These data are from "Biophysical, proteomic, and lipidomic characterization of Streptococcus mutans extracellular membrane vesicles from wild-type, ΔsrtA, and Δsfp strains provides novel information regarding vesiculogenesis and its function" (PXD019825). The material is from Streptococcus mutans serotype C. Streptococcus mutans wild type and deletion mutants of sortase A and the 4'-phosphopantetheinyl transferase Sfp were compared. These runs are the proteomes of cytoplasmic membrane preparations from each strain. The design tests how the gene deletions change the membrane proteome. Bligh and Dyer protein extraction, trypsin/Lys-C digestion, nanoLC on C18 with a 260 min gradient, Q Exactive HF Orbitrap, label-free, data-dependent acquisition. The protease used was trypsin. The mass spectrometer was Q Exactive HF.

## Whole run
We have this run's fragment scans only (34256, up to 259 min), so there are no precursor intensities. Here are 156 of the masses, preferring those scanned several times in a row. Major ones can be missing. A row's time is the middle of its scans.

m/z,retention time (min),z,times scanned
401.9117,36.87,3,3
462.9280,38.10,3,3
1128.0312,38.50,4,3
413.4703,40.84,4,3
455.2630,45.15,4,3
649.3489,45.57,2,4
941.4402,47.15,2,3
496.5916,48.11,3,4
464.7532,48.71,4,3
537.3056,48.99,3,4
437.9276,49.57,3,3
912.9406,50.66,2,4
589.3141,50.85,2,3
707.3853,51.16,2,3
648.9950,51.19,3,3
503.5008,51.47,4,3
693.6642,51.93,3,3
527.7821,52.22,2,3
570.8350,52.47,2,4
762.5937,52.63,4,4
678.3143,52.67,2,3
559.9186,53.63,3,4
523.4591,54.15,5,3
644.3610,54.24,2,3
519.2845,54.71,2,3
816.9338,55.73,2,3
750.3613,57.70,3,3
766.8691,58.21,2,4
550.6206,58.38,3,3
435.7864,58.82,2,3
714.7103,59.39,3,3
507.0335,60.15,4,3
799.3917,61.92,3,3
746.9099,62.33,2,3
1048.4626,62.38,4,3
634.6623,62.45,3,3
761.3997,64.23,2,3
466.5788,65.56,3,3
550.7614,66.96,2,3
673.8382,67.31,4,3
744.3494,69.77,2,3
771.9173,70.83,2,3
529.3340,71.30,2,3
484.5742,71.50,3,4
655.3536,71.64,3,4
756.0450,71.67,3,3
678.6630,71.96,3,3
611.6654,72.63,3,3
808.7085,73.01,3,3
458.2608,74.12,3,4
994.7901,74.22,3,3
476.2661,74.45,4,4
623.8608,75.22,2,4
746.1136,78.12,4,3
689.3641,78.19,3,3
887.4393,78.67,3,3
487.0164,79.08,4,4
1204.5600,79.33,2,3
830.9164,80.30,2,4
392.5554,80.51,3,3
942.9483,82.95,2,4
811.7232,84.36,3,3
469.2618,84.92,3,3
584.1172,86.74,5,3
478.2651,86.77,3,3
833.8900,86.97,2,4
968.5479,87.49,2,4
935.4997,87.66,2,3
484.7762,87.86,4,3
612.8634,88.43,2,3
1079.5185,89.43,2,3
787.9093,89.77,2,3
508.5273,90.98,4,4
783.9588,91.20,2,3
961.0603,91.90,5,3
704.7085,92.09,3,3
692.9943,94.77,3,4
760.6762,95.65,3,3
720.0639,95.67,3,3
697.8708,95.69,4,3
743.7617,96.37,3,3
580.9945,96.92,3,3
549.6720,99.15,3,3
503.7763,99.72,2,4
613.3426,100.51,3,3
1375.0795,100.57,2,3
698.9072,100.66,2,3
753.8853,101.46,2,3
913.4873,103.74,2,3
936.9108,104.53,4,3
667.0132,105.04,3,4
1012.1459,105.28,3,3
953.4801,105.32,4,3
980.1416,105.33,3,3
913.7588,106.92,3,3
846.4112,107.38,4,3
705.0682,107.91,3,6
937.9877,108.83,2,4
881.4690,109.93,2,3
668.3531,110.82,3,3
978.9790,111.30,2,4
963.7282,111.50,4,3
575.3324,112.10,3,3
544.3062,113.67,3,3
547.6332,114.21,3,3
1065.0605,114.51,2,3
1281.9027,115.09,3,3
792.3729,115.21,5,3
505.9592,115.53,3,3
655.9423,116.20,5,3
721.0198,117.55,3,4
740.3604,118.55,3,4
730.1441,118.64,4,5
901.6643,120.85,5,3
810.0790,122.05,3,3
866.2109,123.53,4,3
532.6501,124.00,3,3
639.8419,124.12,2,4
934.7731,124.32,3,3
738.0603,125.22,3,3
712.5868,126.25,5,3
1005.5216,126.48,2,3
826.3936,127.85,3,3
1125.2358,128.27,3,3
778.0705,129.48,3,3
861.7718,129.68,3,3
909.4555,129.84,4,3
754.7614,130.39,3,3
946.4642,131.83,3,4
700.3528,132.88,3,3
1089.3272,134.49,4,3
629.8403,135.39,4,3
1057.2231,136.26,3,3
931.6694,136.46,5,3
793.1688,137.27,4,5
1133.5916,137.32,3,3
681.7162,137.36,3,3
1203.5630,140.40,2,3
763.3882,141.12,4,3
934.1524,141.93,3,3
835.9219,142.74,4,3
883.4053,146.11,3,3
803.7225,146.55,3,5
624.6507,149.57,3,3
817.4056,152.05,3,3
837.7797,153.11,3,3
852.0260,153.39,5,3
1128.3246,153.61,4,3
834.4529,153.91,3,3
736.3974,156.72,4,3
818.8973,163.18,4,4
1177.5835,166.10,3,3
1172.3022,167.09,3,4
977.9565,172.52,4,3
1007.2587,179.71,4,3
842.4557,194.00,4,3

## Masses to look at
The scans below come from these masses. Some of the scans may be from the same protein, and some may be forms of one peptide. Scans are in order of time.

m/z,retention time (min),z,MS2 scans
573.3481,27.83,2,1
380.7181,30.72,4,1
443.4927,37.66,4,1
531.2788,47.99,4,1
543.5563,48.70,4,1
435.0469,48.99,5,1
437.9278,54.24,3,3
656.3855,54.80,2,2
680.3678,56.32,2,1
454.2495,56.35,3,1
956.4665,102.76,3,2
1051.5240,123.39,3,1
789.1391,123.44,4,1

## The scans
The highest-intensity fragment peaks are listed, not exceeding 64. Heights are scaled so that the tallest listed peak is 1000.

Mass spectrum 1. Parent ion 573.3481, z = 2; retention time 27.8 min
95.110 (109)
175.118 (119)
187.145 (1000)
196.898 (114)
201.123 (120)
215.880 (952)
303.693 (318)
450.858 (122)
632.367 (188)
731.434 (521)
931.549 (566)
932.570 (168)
Marked peaks: 175.12 -> y1, 632.37 -> y5, 731.43 -> y6, 931.55 -> y8, 187.15 -> a2, 201.12 -> int(TV)
Ranked matches:
- TITVVVETKR [90%]
From: Small ribosomal subunit protein uS17 (rpsQ, Q8DS22)

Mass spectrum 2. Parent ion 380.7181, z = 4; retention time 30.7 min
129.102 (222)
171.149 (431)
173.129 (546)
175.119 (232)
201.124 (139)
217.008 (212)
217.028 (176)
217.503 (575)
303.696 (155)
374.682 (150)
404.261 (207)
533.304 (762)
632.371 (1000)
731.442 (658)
Against scan 1, this peptide measures about 374.16 Da heavier. The peaks in common include that scan's y1, y5 and y6.
Marked peaks: 175.12 -> y1, 404.26 -> y3, 533.30 -> y4, 632.37 -> y5, 731.44 -> y6, 173.13 -> int(TV-CO), 201.12 -> int(TV)
Ranked matches:
- MDKTITVVVETKR [90%]
From: Small ribosomal subunit protein uS17 (rpsQ, Q8DS22)

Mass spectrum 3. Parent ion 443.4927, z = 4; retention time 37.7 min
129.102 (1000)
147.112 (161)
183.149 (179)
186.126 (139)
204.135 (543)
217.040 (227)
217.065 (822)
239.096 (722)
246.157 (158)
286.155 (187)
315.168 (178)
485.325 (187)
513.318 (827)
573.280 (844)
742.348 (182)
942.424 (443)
Marked peaks: 147.11 -> y1, 204.14 -> y2, 573.28 -> y11²⁺, 513.32 -> b4, 129.10 -> y1-H2O, 186.13 -> y2-H2O, 315.17 -> y3-H2O, 485.33 -> a4
Ranked matches:
- KVWVIGVDRDQAAEGK [90%]
From: BMP family protein (lpp, Q4U3W7)

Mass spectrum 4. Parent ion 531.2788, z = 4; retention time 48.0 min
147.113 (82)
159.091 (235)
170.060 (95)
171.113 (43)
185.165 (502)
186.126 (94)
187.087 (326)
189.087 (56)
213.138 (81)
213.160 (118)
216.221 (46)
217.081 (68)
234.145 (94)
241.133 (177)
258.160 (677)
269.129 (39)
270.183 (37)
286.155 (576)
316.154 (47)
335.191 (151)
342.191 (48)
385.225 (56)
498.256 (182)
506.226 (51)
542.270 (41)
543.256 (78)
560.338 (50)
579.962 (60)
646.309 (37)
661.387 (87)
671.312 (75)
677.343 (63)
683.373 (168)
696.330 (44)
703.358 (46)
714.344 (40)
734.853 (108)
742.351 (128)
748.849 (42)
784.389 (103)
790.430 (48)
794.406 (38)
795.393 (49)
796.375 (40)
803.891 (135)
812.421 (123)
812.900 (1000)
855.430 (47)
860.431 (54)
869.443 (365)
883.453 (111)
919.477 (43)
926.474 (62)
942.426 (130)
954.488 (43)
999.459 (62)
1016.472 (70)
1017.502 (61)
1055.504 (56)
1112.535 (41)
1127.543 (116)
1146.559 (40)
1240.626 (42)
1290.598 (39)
Marked peaks: 147.11 -> y1, 234.15 -> y2, 335.19 -> y3, 498.26 -> y4, 683.37 -> y6, 342.19 -> y6²⁺, 812.42 -> y7, 883.45 -> y8, 954.49 -> y9, 677.34 -> y12²⁺, 734.85 -> y13²⁺, 784.39 -> y14²⁺, 812.90 -> y15²⁺, 542.27 -> y15³⁺, 869.44 -> y16²⁺, 579.96 -> y16³⁺, 286.16 -> b2, 385.23 -> b3, 794.41 -> y7-H2O, 795.39 -> y7-NH3, 803.89 -> y15-H2O²⁺, 860.43 -> y16-H2O²⁺, 258.16 -> a2, 171.11 -> int(IG), 185.17 -> int(VI-CO), 186.13 -> int(GK), 189.09 -> int(TS), 213.16 -> int(VI), 270.18 -> int(VIG), 159.09 -> immonium W
Ranked matches:
- VWVIGVDRDQAAEGKYTSK [99%]
From: BMP family protein (lpp, Q4U3W7)

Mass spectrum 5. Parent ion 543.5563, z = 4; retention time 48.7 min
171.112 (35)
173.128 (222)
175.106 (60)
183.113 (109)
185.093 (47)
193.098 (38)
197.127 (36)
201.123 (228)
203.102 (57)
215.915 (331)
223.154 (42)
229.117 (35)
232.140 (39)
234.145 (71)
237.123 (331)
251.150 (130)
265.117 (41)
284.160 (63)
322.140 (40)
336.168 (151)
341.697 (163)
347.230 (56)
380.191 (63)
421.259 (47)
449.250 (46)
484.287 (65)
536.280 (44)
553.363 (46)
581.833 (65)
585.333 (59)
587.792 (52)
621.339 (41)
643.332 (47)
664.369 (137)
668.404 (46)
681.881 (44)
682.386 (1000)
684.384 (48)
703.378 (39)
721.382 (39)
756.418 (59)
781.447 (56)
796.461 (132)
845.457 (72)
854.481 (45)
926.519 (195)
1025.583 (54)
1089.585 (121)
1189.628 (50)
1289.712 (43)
Marked peaks: 234.15 -> y2, 347.23 -> y3, 484.29 -> y4, 585.33 -> y5, 682.39 -> y6, 341.70 -> y6²⁺, 781.45 -> y7, 201.12 -> b2, 581.83 -> b11²⁺, 664.37 -> y6-H2O, 926.52 -> y17-H2O²⁺, 183.11 -> b2-H2O, 284.16 -> b3-H2O, 173.13 -> a2, 171.11 -> int(GL), 175.11 -> int(TT-CO), 185.09 -> int(TT-H2O), 197.13 -> int(VP), 203.10 -> int(TT), 223.15 -> int(HL-CO), 229.12 -> int(DL), 237.12 -> int(TY-CO), 251.15 -> int(HL), 265.12 -> int(TY), 322.14 -> int(TYG), 336.17 -> int(PTH), 449.25 -> int(PTHL), 536.28 -> int(PTHLS)
Ranked matches:
- VTTYGLKDKGVDLVPTHLSK [90%]
From: BMP family protein (lpp, Q4U3W7)

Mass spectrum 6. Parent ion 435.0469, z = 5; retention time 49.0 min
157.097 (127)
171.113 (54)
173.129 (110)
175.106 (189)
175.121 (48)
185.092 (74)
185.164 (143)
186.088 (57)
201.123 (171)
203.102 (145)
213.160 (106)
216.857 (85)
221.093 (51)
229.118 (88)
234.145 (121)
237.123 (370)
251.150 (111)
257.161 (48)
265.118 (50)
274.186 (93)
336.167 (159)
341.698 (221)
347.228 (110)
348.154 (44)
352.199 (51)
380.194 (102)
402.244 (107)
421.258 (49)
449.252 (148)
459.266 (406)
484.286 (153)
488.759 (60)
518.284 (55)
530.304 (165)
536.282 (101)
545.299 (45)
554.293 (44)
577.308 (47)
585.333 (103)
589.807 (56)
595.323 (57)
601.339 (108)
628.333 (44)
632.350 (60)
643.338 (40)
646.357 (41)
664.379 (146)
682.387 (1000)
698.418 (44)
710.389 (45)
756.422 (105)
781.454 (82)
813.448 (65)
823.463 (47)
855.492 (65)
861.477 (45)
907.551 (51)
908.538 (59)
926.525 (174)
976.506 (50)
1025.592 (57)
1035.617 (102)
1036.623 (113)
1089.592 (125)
The same neutral mass as scan 5, at another charge and at about the same time. The peaks in common include that scan's b2, y2, y3, y4, y5, y6, y6²⁺ and y7.
Marked peaks: 234.15 -> y2, 347.23 -> y3, 484.29 -> y4, 585.33 -> y5, 682.39 -> y6, 341.70 -> y6²⁺, 781.45 -> y7, 201.12 -> b2, 664.38 -> y6-H2O, 926.53 -> y17-H2O²⁺, 173.13 -> a2, 336.17 -> int(PTH), 352.20 -> int(THL), 449.25 -> int(PTHL), 536.28 -> int(PTHLS)
Ranked matches:
- VTTYGLKDKGVDLVPTHLSK [90%]
From: BMP family protein (lpp, Q4U3W7)
Likely interfering peptide: VLLKPAVEGAGVAAGGAVR (4+, m/z 434.51): 213.16 -> b2, 274.19 -> y2, 402.24 -> y4, 459.27 -> y5, 530.30 -> y6, 601.34 -> y7, 1035.62 -> b11

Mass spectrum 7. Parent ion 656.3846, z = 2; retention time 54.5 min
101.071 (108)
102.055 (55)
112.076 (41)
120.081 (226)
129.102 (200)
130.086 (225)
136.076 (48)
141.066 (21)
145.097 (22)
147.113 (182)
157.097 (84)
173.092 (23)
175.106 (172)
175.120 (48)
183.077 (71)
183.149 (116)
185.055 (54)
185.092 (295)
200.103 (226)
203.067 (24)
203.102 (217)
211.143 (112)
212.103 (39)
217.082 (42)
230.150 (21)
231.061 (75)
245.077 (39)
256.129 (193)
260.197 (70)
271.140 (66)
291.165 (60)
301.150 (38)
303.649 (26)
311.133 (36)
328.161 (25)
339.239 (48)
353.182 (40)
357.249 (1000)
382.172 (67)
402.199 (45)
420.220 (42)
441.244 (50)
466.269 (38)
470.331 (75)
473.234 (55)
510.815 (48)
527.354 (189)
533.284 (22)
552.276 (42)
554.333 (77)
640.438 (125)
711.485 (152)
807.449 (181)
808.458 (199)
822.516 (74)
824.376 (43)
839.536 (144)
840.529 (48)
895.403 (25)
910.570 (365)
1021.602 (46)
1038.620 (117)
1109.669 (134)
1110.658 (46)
Marked peaks: 147.11 -> y1, 260.20 -> y2, 357.25 -> y3, 470.33 -> y4, 527.35 -> y5, 640.44 -> y6, 839.54 -> y8, 910.57 -> y9, 1038.62 -> y10, 1109.67 -> y11, 203.10 -> b2, 402.20 -> b4, 473.23 -> b5, 129.10 -> y1-H2O, 130.09 -> y1-NH3, 339.24 -> y3-H2O, 822.52 -> y8-NH3, 1021.60 -> y10-NH3, 185.09 -> b2-H2O, 256.13 -> b3-H2O, 175.11 -> a2, 145.10 -> int(TA-CO), 173.09 -> int(TA), 183.15 -> int(IP-CO), 200.10 -> int(AQ), 211.14 -> int(IP), 271.14 -> int(AQA), 301.15 -> int(TAQ), 328.16 -> int(QAQ), 101.07 -> immonium Q
Ranked matches:
- TTAQAQALGIPLK [99%]
From: Ribose-5-phosphate isomerase A (rpiA, Q8DTT9)

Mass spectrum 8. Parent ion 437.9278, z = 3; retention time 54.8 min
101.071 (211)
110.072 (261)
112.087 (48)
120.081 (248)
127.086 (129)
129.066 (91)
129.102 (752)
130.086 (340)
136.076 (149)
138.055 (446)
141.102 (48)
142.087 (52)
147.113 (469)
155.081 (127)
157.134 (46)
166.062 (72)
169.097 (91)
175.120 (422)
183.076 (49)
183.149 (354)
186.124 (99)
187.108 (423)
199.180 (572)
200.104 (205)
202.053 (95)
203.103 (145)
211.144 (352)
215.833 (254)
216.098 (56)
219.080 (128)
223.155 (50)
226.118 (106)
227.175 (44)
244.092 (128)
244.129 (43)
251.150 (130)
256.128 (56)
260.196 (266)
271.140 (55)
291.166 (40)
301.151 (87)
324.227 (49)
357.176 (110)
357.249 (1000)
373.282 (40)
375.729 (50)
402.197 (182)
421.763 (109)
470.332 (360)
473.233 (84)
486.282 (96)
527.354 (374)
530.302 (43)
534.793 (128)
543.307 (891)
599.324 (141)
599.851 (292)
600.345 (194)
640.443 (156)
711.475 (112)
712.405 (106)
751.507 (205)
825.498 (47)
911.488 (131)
The same neutral mass as scan 7, at another charge and at about the same time. The peaks in common include scan 7's b4, b5, y1, y2, y3, y4, y5 and y6.
Marked peaks: 147.11 -> y1, 260.20 -> y2, 357.25 -> y3, 470.33 -> y4, 527.35 -> y5, 640.44 -> y6, 711.48 -> y7, 203.10 -> b2, 402.20 -> b4, 473.23 -> b5, 129.10 -> y1-H2O, 130.09 -> y1-NH3, 256.13 -> b3-H2O, 271.14 -> int(AQA), 301.15 -> int(TAQ), 324.23 -> int(IPL), 101.07 -> immonium Q
Ranked matches:
- TTAQAQALGIPLK [99%]
From: Ribose-5-phosphate isomerase A (rpiA, Q8DTT9)

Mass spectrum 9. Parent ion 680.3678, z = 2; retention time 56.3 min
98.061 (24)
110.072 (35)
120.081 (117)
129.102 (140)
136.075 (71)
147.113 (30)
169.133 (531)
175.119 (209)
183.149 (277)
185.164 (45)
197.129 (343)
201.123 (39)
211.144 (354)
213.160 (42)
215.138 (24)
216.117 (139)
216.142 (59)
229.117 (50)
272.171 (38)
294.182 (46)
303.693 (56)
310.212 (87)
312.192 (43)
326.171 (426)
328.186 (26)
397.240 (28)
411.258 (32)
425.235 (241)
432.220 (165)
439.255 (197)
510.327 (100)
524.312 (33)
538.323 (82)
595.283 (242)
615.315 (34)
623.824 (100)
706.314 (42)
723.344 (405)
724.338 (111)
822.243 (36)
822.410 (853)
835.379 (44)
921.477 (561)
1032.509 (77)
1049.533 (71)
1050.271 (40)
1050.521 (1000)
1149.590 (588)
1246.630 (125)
Marked peaks: 175.12 -> y1, 432.22 -> y4, 595.28 -> y5, 723.34 -> y6, 822.41 -> y7, 921.48 -> y8, 1050.52 -> y9, 1149.59 -> y10, 623.82 -> y11²⁺, 211.14 -> b2, 310.21 -> b3, 439.26 -> b4, 538.32 -> b5, 706.31 -> y6-NH3, 1032.51 -> y9-H2O, 615.32 -> y11-NH3²⁺, 183.15 -> a2, 411.26 -> a4, 510.33 -> a5, 169.13 -> int(PV-CO), 197.13 -> int(PV), 201.12 -> int(VE-CO), 229.12 -> int(VE), 326.17 -> int(PVE), 328.19 -> int(VEV), 524.31 -> int(PVEVV), 136.08 -> immonium Y
Ranked matches:
- LPVEVVQYGAER [99%]
From: Ribose-5-phosphate isomerase A (rpiA, Q8DTT9)

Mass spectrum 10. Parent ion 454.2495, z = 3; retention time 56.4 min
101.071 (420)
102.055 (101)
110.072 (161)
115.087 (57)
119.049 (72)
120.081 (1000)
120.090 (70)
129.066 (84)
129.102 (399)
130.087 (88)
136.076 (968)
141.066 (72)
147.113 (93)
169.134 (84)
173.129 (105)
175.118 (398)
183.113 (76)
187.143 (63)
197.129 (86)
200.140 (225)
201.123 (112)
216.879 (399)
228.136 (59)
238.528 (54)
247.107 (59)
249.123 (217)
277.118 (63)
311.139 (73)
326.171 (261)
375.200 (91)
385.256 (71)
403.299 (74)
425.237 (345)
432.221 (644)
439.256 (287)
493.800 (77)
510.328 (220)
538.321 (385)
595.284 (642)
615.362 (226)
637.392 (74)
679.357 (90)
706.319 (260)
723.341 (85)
Marked peaks: 175.12 -> y1, 375.20 -> y3, 432.22 -> y4, 595.28 -> y5, 723.34 -> y6, 439.26 -> b4, 538.32 -> b5, 637.39 -> b6, 706.32 -> y6-NH3, 510.33 -> a5, 129.07 -> int(GA), 169.13 -> int(PV-CO), 197.13 -> int(PV), 200.14 -> int(VQ-CO), 228.14 -> int(VQ), 326.17 -> int(PVE), 425.24 -> int(PVEV), 101.07 -> immonium Q, 102.06 -> immonium E, 136.08 -> immonium Y
Ranked matches:
- LPVEVVQYGAER via the M+1 peak [99%]
From: Ribose-5-phosphate isomerase A (rpiA, Q8DTT9)

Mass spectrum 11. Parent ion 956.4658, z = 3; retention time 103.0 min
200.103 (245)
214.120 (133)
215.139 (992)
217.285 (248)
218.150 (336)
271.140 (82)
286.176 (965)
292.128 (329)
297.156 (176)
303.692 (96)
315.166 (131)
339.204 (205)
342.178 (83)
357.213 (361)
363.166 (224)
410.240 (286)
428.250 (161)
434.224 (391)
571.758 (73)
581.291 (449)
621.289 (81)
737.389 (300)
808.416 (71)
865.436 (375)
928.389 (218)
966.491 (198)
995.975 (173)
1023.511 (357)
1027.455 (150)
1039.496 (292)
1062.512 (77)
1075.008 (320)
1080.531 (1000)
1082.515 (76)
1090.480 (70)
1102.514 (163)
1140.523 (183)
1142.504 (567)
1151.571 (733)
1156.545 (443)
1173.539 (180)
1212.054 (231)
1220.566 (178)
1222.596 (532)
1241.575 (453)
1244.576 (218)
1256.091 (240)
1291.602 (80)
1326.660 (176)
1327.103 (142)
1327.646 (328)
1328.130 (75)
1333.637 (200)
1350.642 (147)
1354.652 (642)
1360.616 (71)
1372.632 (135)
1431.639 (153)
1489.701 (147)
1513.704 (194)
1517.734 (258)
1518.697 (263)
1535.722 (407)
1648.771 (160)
Marked peaks: 218.15 -> y2, 434.22 -> y4, 581.29 -> y5, 737.39 -> y7, 808.42 -> y8, 865.44 -> y9, 966.49 -> y10, 1023.51 -> y11, 1080.53 -> y12, 1151.57 -> y13, 1222.60 -> y14, 1350.64 -> y15, 1513.70 -> y16, 995.98 -> y21²⁺, 1039.50 -> y22²⁺, 1075.01 -> y23²⁺, 1156.55 -> y24²⁺, 1220.57 -> y25²⁺, 1256.09 -> y26²⁺, 1291.60 -> y27²⁺, 1327.10 -> y28²⁺, 215.14 -> b2, 286.18 -> b3, 357.21 -> b4, 428.25 -> b5, 1142.50 -> b12, 1241.58 -> b13, 1354.65 -> b14, 1517.73 -> b15, 1062.51 -> y12-H2O, 1333.64 -> y15-NH3, 1212.05 -> y25-NH3²⁺, 339.20 -> b4-H2O, 410.24 -> b5-H2O, 1326.66 -> a14, 200.10 -> int(AQ), 214.12 -> int(AAA), 271.14 -> int(AAQ), 292.13 -> int(QY), 342.18 -> int(AAAQ), 363.17 -> int(AQY)
Ranked matches:
- TIAAAQYASGADVIYQAAGGTGAGVFSEAK + a sodium ion in place of a proton (+21.982 Da) (site open) [90%]
From: BMP family protein (lpp, Q4U3W7)

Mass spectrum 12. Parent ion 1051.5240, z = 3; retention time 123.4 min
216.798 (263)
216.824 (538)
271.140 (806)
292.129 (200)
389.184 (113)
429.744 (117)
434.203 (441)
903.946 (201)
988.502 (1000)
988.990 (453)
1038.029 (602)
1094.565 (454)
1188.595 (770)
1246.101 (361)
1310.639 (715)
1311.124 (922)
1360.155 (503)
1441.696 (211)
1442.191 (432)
Marked peaks: 429.74 -> y7²⁺, 988.50 -> y18²⁺, 1038.03 -> y19²⁺, 1094.57 -> y20²⁺, 1188.60 -> y22²⁺, 1246.10 -> y23²⁺, 1310.64 -> y24²⁺, 1360.16 -> y25²⁺, 1441.70 -> y26²⁺, 271.14 -> b3, 434.20 -> b4, 292.13 -> int(QY), 1442.19 -> y26²⁺ 13C
Ranked matches:
- AAQYVEDGMIVGLGTGSTAYYFVEEIGRR [90%]
From: a variant or close relative of Ribose-5-phosphate isomerase A (rpiA, Q8DTT9)

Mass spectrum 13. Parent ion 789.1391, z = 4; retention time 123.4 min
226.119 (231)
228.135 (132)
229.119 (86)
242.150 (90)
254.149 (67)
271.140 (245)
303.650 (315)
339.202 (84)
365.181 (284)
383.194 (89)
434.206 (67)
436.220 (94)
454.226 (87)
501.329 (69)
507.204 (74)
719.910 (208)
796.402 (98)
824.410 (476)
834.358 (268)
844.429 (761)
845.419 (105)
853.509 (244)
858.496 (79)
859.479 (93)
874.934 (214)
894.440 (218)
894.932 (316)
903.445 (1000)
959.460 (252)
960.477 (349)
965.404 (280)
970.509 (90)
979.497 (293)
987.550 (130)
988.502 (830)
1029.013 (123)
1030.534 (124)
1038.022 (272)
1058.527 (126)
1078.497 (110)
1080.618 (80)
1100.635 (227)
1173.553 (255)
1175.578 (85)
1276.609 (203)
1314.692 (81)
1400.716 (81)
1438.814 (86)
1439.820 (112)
Marked peaks: 501.33 -> y4, 824.41 -> y14²⁺, 874.93 -> y15²⁺, 903.45 -> y16²⁺, 988.50 -> y18²⁺, 1038.02 -> y19²⁺, 271.14 -> b3, 434.21 -> b4, 834.36 -> b8, 965.40 -> b9, 1078.50 -> b10, 987.55 -> y8-H2O, 894.44 -> y16-H2O²⁺, 894.93 -> y16-NH3²⁺, 979.50 -> y18-H2O²⁺, 1029.01 -> y19-H2O²⁺, 228.14 -> int(GLG), 229.12 -> int(VE)
Ranked matches:
- AAQYVEDGMIVGLGTGSTAYYFVEEIGRR via the M+1 peak [90%]
From: a variant or close relative of Ribose-5-phosphate isomerase A (rpiA, Q8DTT9)

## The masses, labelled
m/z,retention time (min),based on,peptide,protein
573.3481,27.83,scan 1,TITVVVETKR,rpsQ
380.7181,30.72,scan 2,MDKTITVVVETKR,rpsQ
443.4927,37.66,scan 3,KVWVIGVDRDQAAEGK,lpp
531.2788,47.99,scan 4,VWVIGVDRDQAAEGKYTSK,lpp
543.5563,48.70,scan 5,VTTYGLKDKGVDLVPTHLSK,lpp
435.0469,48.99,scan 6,VTTYGLKDKGVDLVPTHLSK,lpp
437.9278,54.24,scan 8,TTAQAQALGIPLK,rpiA
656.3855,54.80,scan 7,TTAQAQALGIPLK,rpiA
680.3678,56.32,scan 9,LPVEVVQYGAER,rpiA
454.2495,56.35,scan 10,LPVEVVQYGAER via the M+1 peak,rpiA
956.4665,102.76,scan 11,"TIAAAQYASGADVIYQAAGGTGAGVFSEAK and a sodium ion in place of a proton (+21.982 Da), position not fixed by the fragments",lpp
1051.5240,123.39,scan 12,AAQYVEDGMIVGLGTGSTAYYFVEEIGRR,a variant or close relative of rpiA
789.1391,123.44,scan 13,AAQYVEDGMIVGLGTGSTAYYFVEEIGRR via the M+1 peak,a variant or close relative of rpiA

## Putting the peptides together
- Scans 1 and 2: 2 peptides of Small ribosomal subunit protein uS17 (rpsQ, Q8DS22). These scans cover residues 18-30 of its 86 residues.
- Scans 3, 4, 5, 6 and 11: 4 peptides of BMP family protein (lpp, Q4U3W7). These scans cover residues 211-240, 251-270 and 307-326 of its 349 residues.
- Scans 7, 8, 9, 10, 12 and 13: 3 peptides of Ribose-5-phosphate isomerase A (rpiA, Q8DTT9) or of its close relatives.